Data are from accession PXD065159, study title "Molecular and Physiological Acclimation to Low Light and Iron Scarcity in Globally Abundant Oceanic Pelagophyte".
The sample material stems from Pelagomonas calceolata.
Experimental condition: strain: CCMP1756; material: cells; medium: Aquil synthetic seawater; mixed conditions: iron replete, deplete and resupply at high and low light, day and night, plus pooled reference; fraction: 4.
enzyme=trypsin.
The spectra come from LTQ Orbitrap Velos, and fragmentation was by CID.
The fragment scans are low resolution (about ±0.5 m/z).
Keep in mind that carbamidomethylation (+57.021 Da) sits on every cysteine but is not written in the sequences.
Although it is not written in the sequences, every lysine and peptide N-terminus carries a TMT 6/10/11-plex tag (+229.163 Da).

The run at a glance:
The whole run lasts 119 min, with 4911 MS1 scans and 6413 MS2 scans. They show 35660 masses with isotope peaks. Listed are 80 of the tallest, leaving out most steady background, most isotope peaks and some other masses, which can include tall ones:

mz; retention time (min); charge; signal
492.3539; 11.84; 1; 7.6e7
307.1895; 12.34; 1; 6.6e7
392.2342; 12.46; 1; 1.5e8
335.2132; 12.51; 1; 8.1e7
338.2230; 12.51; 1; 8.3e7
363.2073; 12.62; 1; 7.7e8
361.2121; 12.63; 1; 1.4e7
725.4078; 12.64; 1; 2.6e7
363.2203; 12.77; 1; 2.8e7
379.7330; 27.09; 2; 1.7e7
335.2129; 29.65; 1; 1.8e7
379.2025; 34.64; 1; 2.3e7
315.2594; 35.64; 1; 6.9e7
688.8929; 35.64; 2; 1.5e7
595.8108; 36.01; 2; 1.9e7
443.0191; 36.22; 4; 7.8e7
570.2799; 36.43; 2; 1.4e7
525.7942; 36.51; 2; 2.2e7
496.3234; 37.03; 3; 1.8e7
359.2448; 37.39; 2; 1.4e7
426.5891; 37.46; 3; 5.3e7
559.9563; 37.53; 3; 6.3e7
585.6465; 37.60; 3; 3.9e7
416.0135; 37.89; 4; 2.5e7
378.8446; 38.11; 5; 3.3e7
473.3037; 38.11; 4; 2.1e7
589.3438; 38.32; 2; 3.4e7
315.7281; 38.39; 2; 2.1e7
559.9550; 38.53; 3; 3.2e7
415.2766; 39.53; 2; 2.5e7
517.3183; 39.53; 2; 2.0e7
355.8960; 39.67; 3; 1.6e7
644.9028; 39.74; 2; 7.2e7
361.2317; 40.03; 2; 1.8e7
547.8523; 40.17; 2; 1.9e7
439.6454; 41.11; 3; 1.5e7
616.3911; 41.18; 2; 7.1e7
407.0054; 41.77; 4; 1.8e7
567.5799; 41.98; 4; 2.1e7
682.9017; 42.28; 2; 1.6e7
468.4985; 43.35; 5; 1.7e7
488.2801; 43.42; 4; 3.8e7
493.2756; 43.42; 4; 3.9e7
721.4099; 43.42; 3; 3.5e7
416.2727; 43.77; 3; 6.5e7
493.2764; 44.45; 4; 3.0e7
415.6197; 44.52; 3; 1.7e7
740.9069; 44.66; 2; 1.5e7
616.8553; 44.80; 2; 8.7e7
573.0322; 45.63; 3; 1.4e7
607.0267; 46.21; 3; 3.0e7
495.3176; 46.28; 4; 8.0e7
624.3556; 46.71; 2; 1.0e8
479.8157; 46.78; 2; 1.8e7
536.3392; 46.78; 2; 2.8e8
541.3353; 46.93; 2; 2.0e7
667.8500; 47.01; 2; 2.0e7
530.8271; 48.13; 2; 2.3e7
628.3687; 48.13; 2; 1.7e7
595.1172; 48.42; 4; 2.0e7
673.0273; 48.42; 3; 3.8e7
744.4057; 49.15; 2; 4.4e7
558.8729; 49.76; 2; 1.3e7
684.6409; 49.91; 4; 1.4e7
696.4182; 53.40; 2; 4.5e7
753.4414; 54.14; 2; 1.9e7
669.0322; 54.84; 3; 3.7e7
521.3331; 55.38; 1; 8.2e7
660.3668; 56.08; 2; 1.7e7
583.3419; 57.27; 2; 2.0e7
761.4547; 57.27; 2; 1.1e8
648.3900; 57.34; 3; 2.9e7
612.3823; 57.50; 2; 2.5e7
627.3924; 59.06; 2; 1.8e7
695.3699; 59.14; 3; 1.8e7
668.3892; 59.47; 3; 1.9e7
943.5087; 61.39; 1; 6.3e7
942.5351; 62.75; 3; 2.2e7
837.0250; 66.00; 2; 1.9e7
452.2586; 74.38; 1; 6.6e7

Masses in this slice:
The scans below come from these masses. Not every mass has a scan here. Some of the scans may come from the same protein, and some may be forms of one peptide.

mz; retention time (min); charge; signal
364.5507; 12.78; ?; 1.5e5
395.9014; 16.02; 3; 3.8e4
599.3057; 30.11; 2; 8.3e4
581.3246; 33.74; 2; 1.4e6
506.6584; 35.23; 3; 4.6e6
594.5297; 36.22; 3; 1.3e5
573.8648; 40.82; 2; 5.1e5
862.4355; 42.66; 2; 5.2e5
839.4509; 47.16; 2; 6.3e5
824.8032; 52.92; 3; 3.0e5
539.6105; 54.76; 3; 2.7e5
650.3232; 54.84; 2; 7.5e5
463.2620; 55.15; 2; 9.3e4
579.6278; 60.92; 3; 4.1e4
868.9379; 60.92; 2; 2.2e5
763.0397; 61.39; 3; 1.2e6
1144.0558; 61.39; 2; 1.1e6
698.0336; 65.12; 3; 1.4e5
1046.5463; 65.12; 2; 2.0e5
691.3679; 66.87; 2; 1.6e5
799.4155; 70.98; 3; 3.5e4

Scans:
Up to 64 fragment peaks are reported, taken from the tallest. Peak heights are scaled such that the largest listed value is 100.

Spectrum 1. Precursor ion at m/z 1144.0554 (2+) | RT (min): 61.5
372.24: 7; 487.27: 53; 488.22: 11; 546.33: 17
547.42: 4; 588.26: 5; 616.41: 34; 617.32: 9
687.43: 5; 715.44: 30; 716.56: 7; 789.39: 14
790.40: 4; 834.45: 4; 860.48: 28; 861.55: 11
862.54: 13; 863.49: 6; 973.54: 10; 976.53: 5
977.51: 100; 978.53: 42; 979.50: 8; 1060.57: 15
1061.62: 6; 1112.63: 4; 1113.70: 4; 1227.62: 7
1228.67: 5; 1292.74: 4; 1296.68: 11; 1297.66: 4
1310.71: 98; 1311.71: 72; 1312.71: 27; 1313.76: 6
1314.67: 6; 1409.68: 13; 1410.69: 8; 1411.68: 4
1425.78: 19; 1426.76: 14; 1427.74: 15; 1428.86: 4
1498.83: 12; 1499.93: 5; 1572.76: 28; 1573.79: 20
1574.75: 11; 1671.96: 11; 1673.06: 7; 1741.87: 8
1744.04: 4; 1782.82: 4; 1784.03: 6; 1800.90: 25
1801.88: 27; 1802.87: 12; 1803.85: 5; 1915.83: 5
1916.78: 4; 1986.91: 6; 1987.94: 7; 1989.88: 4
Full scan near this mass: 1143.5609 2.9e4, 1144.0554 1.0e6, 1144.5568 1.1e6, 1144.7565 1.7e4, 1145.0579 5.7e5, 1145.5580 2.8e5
Labelled peaks: 546.33 y6+, 789.39 y9+, 860.48 y10+, 973.54 y11+, 1060.57 y12+, 1310.71 y14+, 1425.78 y15+, 1572.76 y16+, 1671.96 y17+, 1800.90 y18+, 1915.83 y19+, 1986.91 y20+, 372.24 b2+, 616.41 b4+, 715.44 b5+, 862.54 b6+, 977.51 b7+, 1227.62 b9+, 1314.67 b10+, 1427.74 b11+, 1498.83 b12+, 1741.87 b15+, 1292.74 y14-H2O+, 1782.82 y18-H2O+, 1296.68 b10-H2O+, 1409.68 b11-H2O+, 588.26 a4+, 687.43 a5+, 834.45 a6+, 1112.63 a8+, 487.27 b3+ or y11++, 547.42 y6+ iso1, 617.32 b4+ iso1, 716.56 b5+ iso1, 790.40 y9+ iso1, 861.55 y10+ iso1, 863.49 b6+ iso1, 978.53 b7+ iso1, 1061.62 y12+ iso1, 1228.67 b9+ iso1, 1311.71 y14+ iso1, 1410.69 b11-H2O+ iso1, 1426.76 y15+ iso1, 1428.86 b11+ iso1, 1499.93 b12+ iso1, 1573.79 y16+ iso1, 1673.06 y17+ iso1, 1801.88 y18+ iso1, 1916.78 y19+ iso1, 1987.94 y20+ iso1
Candidate sequences:
  AADEVFDYSSIAGGESGLGGR (near certain, 99%)

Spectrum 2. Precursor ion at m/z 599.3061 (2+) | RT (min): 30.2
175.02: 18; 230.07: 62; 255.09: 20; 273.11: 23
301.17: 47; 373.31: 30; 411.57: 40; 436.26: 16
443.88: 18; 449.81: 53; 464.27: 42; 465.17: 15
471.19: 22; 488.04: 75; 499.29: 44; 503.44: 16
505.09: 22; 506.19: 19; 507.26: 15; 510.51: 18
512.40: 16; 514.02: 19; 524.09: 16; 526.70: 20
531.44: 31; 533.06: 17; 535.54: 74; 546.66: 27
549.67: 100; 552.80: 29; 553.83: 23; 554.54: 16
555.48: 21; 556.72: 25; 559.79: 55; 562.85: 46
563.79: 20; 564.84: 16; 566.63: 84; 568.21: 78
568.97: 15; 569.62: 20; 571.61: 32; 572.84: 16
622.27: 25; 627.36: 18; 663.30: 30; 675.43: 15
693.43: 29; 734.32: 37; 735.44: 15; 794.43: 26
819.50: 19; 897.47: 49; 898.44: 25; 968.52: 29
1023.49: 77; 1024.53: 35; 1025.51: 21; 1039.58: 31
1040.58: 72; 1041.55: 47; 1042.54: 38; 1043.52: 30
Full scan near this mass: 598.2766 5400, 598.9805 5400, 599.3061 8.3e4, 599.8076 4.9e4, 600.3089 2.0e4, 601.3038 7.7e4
Labelled peaks: 175.02 y1+, 505.09 y5+, 663.30 y7+, 734.32 y8+, 897.47 y9+, 301.17 b1+, 464.27 b2+, 622.27 b4+, 693.43 b5+, 794.43 b6+, 1023.49 b9+, 675.43 b5-H2O+, 436.26 a2+, 273.11 y2-NH3+ or a1+, 465.17 b2+ iso1, 735.44 y8+ iso1, 898.44 y9+ iso1, 1024.53 b9+ iso1
Candidate sequences:
  AYASATGGDR (near certain, 99%)

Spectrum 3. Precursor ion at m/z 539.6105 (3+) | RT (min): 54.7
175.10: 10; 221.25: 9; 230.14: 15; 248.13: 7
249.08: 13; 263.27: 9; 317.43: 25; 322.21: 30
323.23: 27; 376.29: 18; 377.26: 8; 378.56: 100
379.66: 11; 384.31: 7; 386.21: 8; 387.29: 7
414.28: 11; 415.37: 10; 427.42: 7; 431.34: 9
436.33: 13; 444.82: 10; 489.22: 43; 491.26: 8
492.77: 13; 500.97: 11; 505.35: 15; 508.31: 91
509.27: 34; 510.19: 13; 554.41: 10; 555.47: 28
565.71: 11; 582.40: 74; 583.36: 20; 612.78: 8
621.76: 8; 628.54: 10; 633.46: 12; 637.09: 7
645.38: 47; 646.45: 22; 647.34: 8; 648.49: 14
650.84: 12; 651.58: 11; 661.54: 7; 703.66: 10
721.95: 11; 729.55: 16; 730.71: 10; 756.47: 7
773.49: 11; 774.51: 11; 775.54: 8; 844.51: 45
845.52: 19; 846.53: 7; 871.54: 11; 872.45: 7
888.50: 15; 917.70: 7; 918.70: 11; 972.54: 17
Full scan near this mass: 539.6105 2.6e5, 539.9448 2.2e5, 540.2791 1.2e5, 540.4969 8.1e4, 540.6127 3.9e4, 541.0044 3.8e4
Labelled peaks: 175.10 y1+, 322.21 y2+, 508.31 y3+, 645.38 y4+, 773.49 y5+, 888.50 y6+, 444.82 y6++, 650.84 y10++, 414.28 b2+, 582.40 b4+, 729.55 b5+, 844.51 b6+, 972.54 b7+, 555.47 b8++, 648.49 b9++, 721.95 b10++, 491.26 y3-NH3+, 756.47 y5-NH3+, 509.27 y3+ iso1, 583.36 b4+ iso1, 646.45 y4+ iso1, 730.71 b5+ iso1, 845.52 b6+ iso1
Candidate sequences:
  SPPAFDQHWFR (near certain, 99%)

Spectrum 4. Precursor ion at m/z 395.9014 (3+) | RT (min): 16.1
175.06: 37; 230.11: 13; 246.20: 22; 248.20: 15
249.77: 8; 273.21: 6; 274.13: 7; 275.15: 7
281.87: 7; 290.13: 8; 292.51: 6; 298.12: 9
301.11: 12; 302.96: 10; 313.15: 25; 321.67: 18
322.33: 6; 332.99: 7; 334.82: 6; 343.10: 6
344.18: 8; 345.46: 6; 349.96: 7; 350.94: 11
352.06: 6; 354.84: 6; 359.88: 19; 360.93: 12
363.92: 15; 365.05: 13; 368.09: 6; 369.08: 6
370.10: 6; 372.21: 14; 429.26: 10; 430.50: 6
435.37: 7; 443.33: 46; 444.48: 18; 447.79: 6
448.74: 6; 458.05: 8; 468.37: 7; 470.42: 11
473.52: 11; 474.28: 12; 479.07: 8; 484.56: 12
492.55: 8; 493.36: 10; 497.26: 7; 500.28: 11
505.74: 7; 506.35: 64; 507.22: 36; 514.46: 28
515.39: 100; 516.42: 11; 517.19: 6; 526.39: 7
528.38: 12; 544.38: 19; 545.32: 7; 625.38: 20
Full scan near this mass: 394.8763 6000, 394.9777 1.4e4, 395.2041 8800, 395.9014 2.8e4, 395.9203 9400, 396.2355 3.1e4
Labelled peaks: 175.06 y1+, 290.13 y2+, 301.11 b1+, 544.38 b4+, 506.35 b8++, 344.18 a2+, 321.67 y5++ or b5++, 372.21 b2+ or y6++, 443.33 b3+ or y8++
Candidate sequences:
  AAATPVRDR (near certain, 99%)

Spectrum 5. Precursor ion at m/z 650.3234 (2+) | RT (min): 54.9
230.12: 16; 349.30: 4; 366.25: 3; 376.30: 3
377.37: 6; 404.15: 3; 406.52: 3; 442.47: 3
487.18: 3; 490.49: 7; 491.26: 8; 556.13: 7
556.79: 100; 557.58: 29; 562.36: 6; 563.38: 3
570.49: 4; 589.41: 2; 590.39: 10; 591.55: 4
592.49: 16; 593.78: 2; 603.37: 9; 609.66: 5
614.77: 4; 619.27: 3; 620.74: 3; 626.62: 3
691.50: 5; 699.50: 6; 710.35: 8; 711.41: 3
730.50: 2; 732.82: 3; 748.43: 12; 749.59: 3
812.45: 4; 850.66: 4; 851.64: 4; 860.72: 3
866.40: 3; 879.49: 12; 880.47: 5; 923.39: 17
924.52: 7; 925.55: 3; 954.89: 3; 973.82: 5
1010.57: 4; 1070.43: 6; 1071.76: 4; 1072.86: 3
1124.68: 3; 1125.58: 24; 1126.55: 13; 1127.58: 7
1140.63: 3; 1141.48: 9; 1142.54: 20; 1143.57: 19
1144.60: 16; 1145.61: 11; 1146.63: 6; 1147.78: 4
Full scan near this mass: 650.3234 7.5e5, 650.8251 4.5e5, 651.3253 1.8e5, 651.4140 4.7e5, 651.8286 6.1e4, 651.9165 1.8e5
Labelled peaks: 710.35 y6+, 866.40 y8+, 923.39 y9+, 377.37 b1+, 491.26 b3+, 590.39 b4+, 691.50 b5+, 748.43 b6+, 879.49 b7+, 1010.57 b8+, 1125.58 b9+, 404.15 y3-NH3+, 730.50 b6-H2O+, 349.30 a1+, 562.36 a4+, 591.55 b4+ iso1, 711.41 y6+ iso1, 749.59 b6+ iso1, 880.47 b7+ iso1, 924.52 y9+ iso1, 1126.55 b9+ iso1
Candidate sequences:
  FGGVTGMMDR (near certain, 99%)

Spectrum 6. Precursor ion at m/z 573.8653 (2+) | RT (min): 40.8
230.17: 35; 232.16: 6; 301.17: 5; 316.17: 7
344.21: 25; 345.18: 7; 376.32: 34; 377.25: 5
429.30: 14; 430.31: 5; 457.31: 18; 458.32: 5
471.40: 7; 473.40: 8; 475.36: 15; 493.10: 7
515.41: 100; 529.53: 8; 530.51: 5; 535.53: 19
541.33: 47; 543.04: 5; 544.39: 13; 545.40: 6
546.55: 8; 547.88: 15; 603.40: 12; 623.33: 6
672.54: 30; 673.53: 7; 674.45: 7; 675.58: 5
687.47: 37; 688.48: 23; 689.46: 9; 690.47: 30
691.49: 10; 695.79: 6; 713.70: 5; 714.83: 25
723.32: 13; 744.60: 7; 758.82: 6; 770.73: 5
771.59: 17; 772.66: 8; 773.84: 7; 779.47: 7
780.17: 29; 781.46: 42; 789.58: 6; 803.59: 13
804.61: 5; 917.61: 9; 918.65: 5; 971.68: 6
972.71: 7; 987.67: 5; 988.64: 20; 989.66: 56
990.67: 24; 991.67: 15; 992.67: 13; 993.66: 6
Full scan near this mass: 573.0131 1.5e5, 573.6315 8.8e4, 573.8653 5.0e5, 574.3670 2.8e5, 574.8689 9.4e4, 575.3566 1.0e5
Labelled peaks: 376.32 y1+, 475.36 y2+, 546.55 y3+, 603.40 y4+, 690.47 y5+, 803.59 y6+, 344.21 b1+, 457.31 b2+, 544.39 b3+, 771.59 b6+, 316.17 a1+, 429.30 a2+, 672.54 b5+ or y5-H2O+, 377.25 y1+ iso1, 545.40 b3+ iso1, 691.49 y5+ iso1, 772.66 b6+ iso1, 804.61 y6+ iso1
Candidate sequences:
  NLSGAVK (very likely, 90%)

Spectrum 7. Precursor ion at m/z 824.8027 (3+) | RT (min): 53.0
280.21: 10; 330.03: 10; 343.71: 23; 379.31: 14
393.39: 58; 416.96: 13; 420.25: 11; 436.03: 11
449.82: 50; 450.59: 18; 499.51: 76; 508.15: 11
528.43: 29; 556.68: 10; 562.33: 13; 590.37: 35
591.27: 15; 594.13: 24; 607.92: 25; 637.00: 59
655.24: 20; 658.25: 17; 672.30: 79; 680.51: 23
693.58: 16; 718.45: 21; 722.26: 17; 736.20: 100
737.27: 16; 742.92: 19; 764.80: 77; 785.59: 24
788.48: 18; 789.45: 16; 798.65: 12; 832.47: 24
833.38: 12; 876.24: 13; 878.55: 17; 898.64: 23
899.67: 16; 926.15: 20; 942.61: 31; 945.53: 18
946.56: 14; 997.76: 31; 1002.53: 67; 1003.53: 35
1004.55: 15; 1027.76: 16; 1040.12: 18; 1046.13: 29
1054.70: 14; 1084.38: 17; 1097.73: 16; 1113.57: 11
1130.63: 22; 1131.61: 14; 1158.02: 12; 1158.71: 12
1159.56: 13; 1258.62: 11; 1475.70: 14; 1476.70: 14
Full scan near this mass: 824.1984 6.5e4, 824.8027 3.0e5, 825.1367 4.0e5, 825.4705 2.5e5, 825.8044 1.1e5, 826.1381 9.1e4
Labelled peaks: 420.25 y3+, 590.37 y5+, 718.45 y6+, 832.47 y7+, 416.96 y7++, 945.53 y8+, 1002.53 y9+, 1130.63 y10+, 1258.62 y12+, 1475.70 y14+, 343.71 b2++, 785.59 b3+, 393.39 b3++, 898.64 b4+, 449.82 b4++, 997.76 b5+, 499.51 b5++, 1054.70 b6+, 607.92 b7++, 672.30 b9++, 736.20 b10++, 764.80 b11++, 1084.38 b17++, 1113.57 y10-NH3+, 591.27 y5+ iso1, 833.38 y7+ iso1, 899.67 b4+ iso1, 946.56 y8+ iso1, 1003.53 y9+ iso1, 1131.61 y10+ iso1, 1476.70 y14+ iso1
Candidate sequences:
  KVVIVGCGAQGLNQGLNMR (near certain, 99%)

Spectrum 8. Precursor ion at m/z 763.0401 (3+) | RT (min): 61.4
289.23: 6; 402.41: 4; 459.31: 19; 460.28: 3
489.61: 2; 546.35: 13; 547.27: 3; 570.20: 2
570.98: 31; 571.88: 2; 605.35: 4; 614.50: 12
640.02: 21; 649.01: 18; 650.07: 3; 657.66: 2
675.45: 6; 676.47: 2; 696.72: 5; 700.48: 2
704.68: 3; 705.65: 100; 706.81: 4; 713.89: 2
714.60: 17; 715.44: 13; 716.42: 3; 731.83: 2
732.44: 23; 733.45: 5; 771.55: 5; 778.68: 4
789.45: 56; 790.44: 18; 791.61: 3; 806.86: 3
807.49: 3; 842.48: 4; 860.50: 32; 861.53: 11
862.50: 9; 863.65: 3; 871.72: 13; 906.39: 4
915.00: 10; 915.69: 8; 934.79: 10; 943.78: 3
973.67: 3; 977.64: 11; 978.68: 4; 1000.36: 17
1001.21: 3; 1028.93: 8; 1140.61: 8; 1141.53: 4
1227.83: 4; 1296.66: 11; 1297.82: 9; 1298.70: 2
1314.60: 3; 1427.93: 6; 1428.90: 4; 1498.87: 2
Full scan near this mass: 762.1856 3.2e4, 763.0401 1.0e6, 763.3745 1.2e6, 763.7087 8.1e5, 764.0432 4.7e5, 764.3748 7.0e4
Same neutral mass as scan 1, at another charge and at about the same time. The peaks in common include that scan's b7+, b10+, b12+, y6+, y9+, y10+ and y11+.
Labelled peaks: 289.23 y3+, 402.41 y4+, 459.31 y5+, 546.35 y6+, 675.45 y7+, 732.44 y8+, 789.45 y9+, 860.50 y10+, 973.67 y11+, 977.64 b7+, 1140.61 b8+, 570.98 b8++, 614.50 b9++, 1314.60 b10+, 714.60 b11++, 1498.87 b12+, 806.86 b14++, 871.72 b15++, 915.00 b16++, 1000.36 b18++, 1028.93 b19++, 842.48 y10-H2O+, 1296.66 b10-H2O+, 649.01 b10-H2O++, 705.65 b11-H2O++, 934.79 b17-H2O++, 460.28 y5+ iso1, 547.27 y6+ iso1, 676.47 y7+ iso1, 733.45 y8+ iso1, 790.44 y9+ iso1, 861.53 y10+ iso1, 978.68 b7+ iso1, 1141.53 b8+ iso1, 1297.82 b10-H2O+ iso1
Candidate sequences:
  AADEVFDYSSIAGGESGLGGR (near certain, 99%)

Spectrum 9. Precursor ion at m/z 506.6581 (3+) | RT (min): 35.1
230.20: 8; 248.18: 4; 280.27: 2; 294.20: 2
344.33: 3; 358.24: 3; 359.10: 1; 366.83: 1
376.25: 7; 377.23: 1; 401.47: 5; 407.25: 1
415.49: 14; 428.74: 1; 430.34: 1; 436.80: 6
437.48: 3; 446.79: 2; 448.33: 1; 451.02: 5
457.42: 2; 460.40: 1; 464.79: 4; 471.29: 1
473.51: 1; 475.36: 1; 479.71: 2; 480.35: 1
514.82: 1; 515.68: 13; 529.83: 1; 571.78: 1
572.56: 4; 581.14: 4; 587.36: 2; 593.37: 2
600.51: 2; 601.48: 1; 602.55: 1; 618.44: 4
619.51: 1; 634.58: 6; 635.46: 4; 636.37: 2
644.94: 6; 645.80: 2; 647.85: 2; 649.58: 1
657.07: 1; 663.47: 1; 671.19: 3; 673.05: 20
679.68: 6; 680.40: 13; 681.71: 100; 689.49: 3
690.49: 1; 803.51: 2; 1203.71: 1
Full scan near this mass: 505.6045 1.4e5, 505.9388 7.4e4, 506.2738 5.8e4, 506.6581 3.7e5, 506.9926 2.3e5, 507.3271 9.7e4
Labelled peaks: 376.25 y1+, 618.44 y3+, 689.49 y4+, 294.20 b1++, 415.49 b3++, 451.02 b4++, 515.68 b5++, 600.51 y3-H2O+, 377.23 y1+ iso1, 601.48 y3-H2O+ iso1, 619.51 y3+ iso1, 690.49 y4+ iso1
Candidate sequences:
  KQNAELK (near certain, 99%)

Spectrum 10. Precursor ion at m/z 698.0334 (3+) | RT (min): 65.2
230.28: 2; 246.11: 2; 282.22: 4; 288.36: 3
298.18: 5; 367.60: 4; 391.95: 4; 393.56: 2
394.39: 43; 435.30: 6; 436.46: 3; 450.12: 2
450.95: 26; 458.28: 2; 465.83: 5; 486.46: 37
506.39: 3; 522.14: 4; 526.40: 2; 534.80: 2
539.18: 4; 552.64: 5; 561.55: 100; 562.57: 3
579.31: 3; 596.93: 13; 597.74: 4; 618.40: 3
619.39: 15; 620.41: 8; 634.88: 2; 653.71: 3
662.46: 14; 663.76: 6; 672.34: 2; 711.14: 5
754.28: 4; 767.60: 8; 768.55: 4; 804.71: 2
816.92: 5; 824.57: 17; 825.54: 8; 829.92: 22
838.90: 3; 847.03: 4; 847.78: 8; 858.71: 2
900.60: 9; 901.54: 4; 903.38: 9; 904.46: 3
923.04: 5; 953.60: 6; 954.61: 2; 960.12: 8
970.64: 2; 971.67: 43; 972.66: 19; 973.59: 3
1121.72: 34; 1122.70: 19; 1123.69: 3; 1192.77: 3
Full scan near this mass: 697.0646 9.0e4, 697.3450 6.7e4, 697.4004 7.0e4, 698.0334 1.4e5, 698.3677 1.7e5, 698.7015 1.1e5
Labelled peaks: 288.36 y2+, 435.30 y3+, 506.39 y4+, 620.41 y5+, 767.60 y6+, 824.57 y7+, 1121.72 y10+, 561.55 y10++, 1192.77 y11+, 596.93 y11++, 653.71 y12++, 619.39 b4+, 394.39 b6++, 900.60 b7+, 450.95 b7++, 971.67 b8+, 486.46 b8++, 903.38 b16++, 662.46 a5+, 768.55 y6+ iso1, 825.54 y7+ iso1, 901.54 b7+ iso1, 972.66 b8+ iso1, 1122.70 y10+ iso1
Candidate sequences:
  CTAGAPLAPAEGFNAFLR (near certain, 99%)

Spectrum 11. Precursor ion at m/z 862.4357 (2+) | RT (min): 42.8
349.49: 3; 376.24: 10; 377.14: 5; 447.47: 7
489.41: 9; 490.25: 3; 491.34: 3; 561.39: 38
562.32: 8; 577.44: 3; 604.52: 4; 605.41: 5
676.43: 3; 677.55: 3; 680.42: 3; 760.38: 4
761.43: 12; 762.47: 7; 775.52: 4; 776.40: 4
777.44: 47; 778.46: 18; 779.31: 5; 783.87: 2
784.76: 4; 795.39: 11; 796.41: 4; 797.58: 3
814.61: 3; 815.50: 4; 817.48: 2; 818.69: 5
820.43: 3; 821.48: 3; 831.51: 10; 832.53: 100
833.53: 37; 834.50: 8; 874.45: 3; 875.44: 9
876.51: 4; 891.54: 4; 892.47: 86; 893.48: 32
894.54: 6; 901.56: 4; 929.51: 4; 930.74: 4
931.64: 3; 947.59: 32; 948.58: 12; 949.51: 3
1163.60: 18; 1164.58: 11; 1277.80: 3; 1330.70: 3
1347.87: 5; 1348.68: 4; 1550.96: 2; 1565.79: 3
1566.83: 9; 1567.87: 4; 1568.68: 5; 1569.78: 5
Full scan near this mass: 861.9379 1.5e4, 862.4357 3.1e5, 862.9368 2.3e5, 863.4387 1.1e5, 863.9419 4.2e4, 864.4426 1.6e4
Labelled peaks: 376.24 y1+, 447.47 y2+, 561.39 y3+, 676.43 y4+, 775.52 y5+, 832.53 y6+, 947.59 y7+, 491.34 b2+, 605.41 b3+, 777.44 b5+, 892.47 b6+, 949.51 b7+, 1163.60 b9+, 1348.68 b11+, 814.61 y6-H2O+, 815.50 y6-NH3+, 929.51 y7-H2O+, 760.38 b5-NH3+, 874.45 b6-H2O+, 875.44 b6-NH3+, 577.44 a3+, 562.32 y3+ iso1, 778.46 b5+ iso1, 833.53 y6+ iso1, 876.51 b6-NH3+ iso1, 893.48 b6+ iso1, 948.58 y7+ iso1, 1164.58 b9+ iso1
Candidate sequences:
  FNNGDN[+0.9840]GVDNAK (near certain, 99%)

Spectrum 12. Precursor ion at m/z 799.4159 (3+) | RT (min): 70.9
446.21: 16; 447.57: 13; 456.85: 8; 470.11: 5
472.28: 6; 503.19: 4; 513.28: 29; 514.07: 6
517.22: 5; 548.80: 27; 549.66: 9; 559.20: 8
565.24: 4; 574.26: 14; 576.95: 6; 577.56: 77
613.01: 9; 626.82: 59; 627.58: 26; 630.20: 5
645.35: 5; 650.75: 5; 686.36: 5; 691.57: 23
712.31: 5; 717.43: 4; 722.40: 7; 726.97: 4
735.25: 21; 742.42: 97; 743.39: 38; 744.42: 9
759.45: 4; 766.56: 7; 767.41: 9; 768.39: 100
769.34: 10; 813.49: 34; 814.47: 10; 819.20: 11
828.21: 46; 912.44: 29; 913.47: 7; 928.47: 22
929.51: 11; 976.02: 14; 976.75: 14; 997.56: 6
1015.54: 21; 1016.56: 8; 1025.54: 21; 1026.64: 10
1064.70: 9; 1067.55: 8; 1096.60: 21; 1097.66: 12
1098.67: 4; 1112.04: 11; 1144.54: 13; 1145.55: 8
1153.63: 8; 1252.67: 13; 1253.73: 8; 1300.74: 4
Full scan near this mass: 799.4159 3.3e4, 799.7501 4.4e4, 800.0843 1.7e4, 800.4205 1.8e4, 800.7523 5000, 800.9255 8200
Labelled peaks: 446.21 y4+, 517.22 y5+, 574.26 y6+, 645.35 y7+, 742.42 y8+, 813.49 y9+, 928.47 y10+, 1015.54 y11+, 1144.54 y12+, 1300.74 y14+, 650.75 y14++, 686.36 y15++, 565.24 b3+, 712.31 b4+, 912.44 b6+, 1025.54 b7+, 513.28 b7++, 1096.60 b8+, 548.80 b8++, 1153.63 b9+, 577.56 b9++, 1252.67 b10+, 626.82 b10++, 691.57 b11++, 828.21 b14++, 976.02 b18++, 1112.04 b21++, 743.39 y8+ iso1, 814.47 y9+ iso1, 913.47 b6+ iso1, 929.51 y10+ iso1, 1016.56 y11+ iso1, 1026.64 b7+ iso1, 1097.66 b8+ iso1, 1145.55 y12+ iso1, 1253.73 b10+ iso1
Candidate sequences:
  STFM[+15.9949]SLLAGVESDAPAGASLAR (near certain, 99%)

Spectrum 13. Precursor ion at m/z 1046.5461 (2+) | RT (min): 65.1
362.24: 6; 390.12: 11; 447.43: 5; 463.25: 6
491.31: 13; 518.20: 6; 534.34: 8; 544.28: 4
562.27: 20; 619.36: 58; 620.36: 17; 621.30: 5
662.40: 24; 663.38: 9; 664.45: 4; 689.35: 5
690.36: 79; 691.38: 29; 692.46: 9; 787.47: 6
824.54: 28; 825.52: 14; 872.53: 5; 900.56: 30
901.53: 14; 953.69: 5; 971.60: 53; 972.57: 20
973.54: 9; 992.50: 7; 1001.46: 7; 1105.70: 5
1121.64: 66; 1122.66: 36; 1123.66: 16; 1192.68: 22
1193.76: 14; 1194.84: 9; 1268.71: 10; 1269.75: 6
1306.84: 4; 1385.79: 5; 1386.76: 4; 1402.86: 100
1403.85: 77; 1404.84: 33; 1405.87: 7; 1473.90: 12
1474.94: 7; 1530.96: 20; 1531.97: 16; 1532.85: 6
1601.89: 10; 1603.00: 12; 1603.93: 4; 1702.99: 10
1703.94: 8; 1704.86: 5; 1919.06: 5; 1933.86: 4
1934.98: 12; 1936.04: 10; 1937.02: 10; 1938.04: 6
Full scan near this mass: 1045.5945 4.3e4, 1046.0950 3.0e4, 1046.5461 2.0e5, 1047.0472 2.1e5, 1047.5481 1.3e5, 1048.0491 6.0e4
Same neutral mass as scan 10, at another charge and at about the same time. Recurring here: that scan's b4+, b7+, b8+, y5+, y7+, y10+ and y11+.
Labelled peaks: 620.36 y5+, 824.54 y7+, 1121.64 y10+, 1192.68 y11+, 1402.86 y13+, 1473.90 y14+, 1530.96 y15+, 1601.89 y16+, 1702.99 y17+, 390.12 b1+, 491.31 b2+, 562.27 b3+, 619.36 b4+, 690.36 b5+, 787.47 b6+, 900.56 b7+, 971.60 b8+, 1268.71 b11+, 1385.79 y13-NH3+, 544.28 b3-H2O+, 362.24 a1+, 463.25 a2+, 534.34 a3+, 662.40 a5+, 872.53 a7+, 621.30 y5+ iso1, 691.38 b5+ iso1, 825.52 y7+ iso1, 901.53 b7+ iso1, 972.57 b8+ iso1, 1122.66 y10+ iso1, 1193.76 y11+ iso1, 1269.75 b11+ iso1, 1386.76 y13-NH3+ iso1, 1403.85 y13+ iso1, 1474.94 y14+ iso1, 1531.97 y15+ iso1, 1603.00 y16+ iso1, 1703.94 y17+ iso1
Candidate sequences:
  CTAGAPLAPAEGFNAFLR (near certain, 99%)

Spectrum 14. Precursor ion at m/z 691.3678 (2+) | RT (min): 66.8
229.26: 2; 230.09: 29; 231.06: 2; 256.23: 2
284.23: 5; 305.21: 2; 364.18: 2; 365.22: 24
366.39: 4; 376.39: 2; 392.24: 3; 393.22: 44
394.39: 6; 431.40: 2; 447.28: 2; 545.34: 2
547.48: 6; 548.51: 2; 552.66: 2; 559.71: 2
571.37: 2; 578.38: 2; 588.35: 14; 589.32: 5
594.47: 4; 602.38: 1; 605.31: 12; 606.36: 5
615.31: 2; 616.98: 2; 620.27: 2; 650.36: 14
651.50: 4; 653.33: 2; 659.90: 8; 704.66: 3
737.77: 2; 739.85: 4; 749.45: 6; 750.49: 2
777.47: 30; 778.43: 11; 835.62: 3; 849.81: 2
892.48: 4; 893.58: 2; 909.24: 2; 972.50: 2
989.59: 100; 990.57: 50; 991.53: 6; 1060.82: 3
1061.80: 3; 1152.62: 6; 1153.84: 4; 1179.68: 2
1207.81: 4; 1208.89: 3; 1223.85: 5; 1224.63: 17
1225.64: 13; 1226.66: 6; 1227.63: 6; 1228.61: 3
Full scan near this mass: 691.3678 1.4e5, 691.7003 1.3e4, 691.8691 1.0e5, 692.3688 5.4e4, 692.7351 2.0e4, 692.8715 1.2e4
Labelled peaks: 605.31 y4+, 835.62 y6+, 892.48 y7+, 989.59 y8+, 393.22 b1+, 547.48 b3+, 777.47 b5+, 1207.81 b8+, 588.35 y4-NH3+, 365.22 a1+, 650.36 a4+, 749.45 a5+, 394.39 b1+ iso1, 548.51 b3+ iso1, 589.32 y4-NH3+ iso1, 606.36 y4+ iso1, 778.43 b5+ iso1, 893.58 y7+ iso1, 990.57 y8+ iso1, 1208.89 b8+ iso1
Candidate sequences:
  YPGMVPWFR (near certain, 99%)

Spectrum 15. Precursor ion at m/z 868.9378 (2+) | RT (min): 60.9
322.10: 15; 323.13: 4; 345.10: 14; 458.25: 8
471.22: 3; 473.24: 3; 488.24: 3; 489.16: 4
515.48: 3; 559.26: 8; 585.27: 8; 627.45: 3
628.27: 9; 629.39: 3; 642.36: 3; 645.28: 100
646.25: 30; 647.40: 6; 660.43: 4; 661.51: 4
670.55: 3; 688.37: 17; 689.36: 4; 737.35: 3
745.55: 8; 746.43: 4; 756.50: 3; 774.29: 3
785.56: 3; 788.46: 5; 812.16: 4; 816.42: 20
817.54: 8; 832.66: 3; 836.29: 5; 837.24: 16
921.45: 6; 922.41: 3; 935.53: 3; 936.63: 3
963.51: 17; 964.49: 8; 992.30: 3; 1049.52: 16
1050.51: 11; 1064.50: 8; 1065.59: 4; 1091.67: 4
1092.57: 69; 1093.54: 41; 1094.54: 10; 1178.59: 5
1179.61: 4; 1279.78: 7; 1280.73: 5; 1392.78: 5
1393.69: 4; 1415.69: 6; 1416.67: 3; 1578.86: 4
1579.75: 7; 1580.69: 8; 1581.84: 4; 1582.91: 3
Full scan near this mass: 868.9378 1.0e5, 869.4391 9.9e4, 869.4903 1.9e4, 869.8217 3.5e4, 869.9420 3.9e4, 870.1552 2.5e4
Labelled peaks: 322.10 y2+, 645.28 y5+, 774.29 y6+, 921.45 y7+, 1049.52 y9+, 1178.59 y10+, 1392.78 y12+, 345.10 b1+, 458.25 b2+, 559.26 b3+, 688.37 b4+, 745.55 b5+, 816.42 b6+, 963.51 b7+, 1092.57 b8+, 1415.69 b11+, 628.27 y5-NH3+, 756.50 y6-H2O+, 660.43 a4+, 788.46 a6+, 935.53 a7+, 629.39 y5-NH3+ iso1, 646.25 y5+ iso1, 689.36 b4+ iso1, 746.43 b5+ iso1, 817.54 b6+ iso1, 922.41 y7+ iso1, 964.49 b7+ iso1, 1050.51 y9+ iso1, 1093.54 b8+ iso1, 1179.61 y10+ iso1, 1393.69 y12+ iso1, 1416.67 b11+ iso1
Candidate sequences:
  DLTEGAFEPPEFR (near certain, 99%)

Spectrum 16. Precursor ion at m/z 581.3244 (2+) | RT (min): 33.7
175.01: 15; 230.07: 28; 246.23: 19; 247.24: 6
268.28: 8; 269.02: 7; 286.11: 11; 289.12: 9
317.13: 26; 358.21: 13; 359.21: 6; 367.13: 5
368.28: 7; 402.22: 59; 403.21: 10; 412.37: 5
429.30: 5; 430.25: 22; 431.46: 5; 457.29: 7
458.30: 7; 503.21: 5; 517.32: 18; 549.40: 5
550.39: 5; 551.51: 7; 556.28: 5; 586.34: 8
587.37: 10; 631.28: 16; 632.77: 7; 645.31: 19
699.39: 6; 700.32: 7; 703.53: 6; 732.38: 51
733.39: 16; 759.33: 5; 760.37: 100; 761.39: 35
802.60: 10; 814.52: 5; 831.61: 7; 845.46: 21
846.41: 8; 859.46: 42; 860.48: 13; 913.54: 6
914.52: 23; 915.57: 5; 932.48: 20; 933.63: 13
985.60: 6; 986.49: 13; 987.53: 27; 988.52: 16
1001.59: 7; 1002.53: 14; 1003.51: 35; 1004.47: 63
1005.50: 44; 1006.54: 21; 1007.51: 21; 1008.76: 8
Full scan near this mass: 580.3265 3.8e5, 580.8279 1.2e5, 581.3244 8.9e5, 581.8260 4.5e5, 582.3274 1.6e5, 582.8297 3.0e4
Labelled peaks: 175.01 y1+, 645.31 y6+, 732.38 y7+, 845.46 y8+, 317.13 b1+, 430.25 b2+, 517.32 b3+, 631.28 b5+, 760.37 b6+, 859.46 b7+, 987.53 b8+, 286.11 y2-NH3+, 412.37 b2-H2O+, 556.28 b4-H2O+, 289.12 a1+, 402.22 y3+ or a2+, 733.39 y7+ iso1, 761.39 b6+ iso1, 846.41 y8+ iso1, 860.48 b7+ iso1, 988.52 b8+ iso1
Candidate sequences:
  SLSGGEVQR (very likely, 95%)

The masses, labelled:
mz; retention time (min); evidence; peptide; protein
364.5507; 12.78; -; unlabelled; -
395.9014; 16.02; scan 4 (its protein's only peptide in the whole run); AAATPVRDR; GB1/RHD3-type G domain-containing protein (A0A8J2WYY7) (rests on one peptide)
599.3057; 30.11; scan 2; AYASATGGDR; Acetohydroxy-acid reductoisomerase (A0A7S4E4Z7)
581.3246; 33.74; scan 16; SLSGGEVQR; ABC transporter domain-containing protein (A0A8J2SYQ7)
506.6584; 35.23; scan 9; KQNAELK; Plastid light harvesting protein (A0A6S8TGP4)
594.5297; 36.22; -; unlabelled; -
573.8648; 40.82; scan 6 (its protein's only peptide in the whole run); NLSGAVK; Peptidase M1 leukotriene A4 hydrolase/aminopeptidase C-terminal domain-containing protein (A0A8J2SEA9) (rests on one peptide)
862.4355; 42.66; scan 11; FNNGDN[+0.9840]GVDNAK; Acetohydroxy-acid reductoisomerase (A0A7S4E4Z7)
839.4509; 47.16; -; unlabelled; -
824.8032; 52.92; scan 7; KVVIVGCGAQGLNQGLNMR; Acetohydroxy-acid reductoisomerase (A0A7S4E4Z7)
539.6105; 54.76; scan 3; SPPAFDQHWFR; CSC1/OSCA1-like 7TM region domain-containing protein (A0A8J2X3Y5)
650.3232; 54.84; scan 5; FGGVTGMMDR; Acetohydroxy-acid reductoisomerase (A0A7S4E4Z7)
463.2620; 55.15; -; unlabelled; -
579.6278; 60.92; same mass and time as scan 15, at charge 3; DLTEGAFEPPEFR; CSC1/OSCA1-like 7TM region domain-containing protein (A0A8J2X3Y5)
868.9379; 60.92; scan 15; DLTEGAFEPPEFR; CSC1/OSCA1-like 7TM region domain-containing protein (A0A8J2X3Y5)
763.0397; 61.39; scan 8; AADEVFDYSSIAGGESGLGGR; Plastid light harvesting protein (A0A6S8TGP4)
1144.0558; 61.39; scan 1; AADEVFDYSSIAGGESGLGGR; Plastid light harvesting protein (A0A6S8TGP4)
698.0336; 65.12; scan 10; CTAGAPLAPAEGFNAFLR; ABC transporter domain-containing protein (A0A8J2SYQ7)
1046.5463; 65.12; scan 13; CTAGAPLAPAEGFNAFLR; ABC transporter domain-containing protein (A0A8J2SYQ7)
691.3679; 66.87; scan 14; YPGMVPWFR; Plastid light harvesting protein (A0A6S8TGP4)
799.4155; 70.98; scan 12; STFM[+15.9949]SLLAGVESDAPAGASLAR; ABC transporter domain-containing protein (A0A8J2SYQ7)

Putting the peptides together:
- Scans 1, 8, 9 and 14: 3 peptides of Plastid light harvesting protein (PCAL00307_LOCUS8085, A0A6S8TGP4). These scans cover residues 30-50, 62-70 and 168-174 of its 201 residues.
- Scans 2, 5, 7 and 11: 4 peptides of Acetohydroxy-acid reductoisomerase (PCAL00307_LOCUS5007, A0A7S4E4Z7). These scans cover residues 110-128, 264-273, 338-347 and 519-530 of its 584 residues.
- Scans 3 and 15: 2 peptides of CSC1/OSCA1-like 7TM region domain-containing protein (PECAL_5P26290, A0A8J2X3Y5). These scans cover residues 621-633 and 765-775 of its 820 residues.
- Scans 10, 12, 13 and 16: 3 peptides of ABC transporter domain-containing protein (PECAL_5P09210, A0A8J2SYQ7). These scans cover residues 428-449, 507-515 and 590-607 of its 652 residues.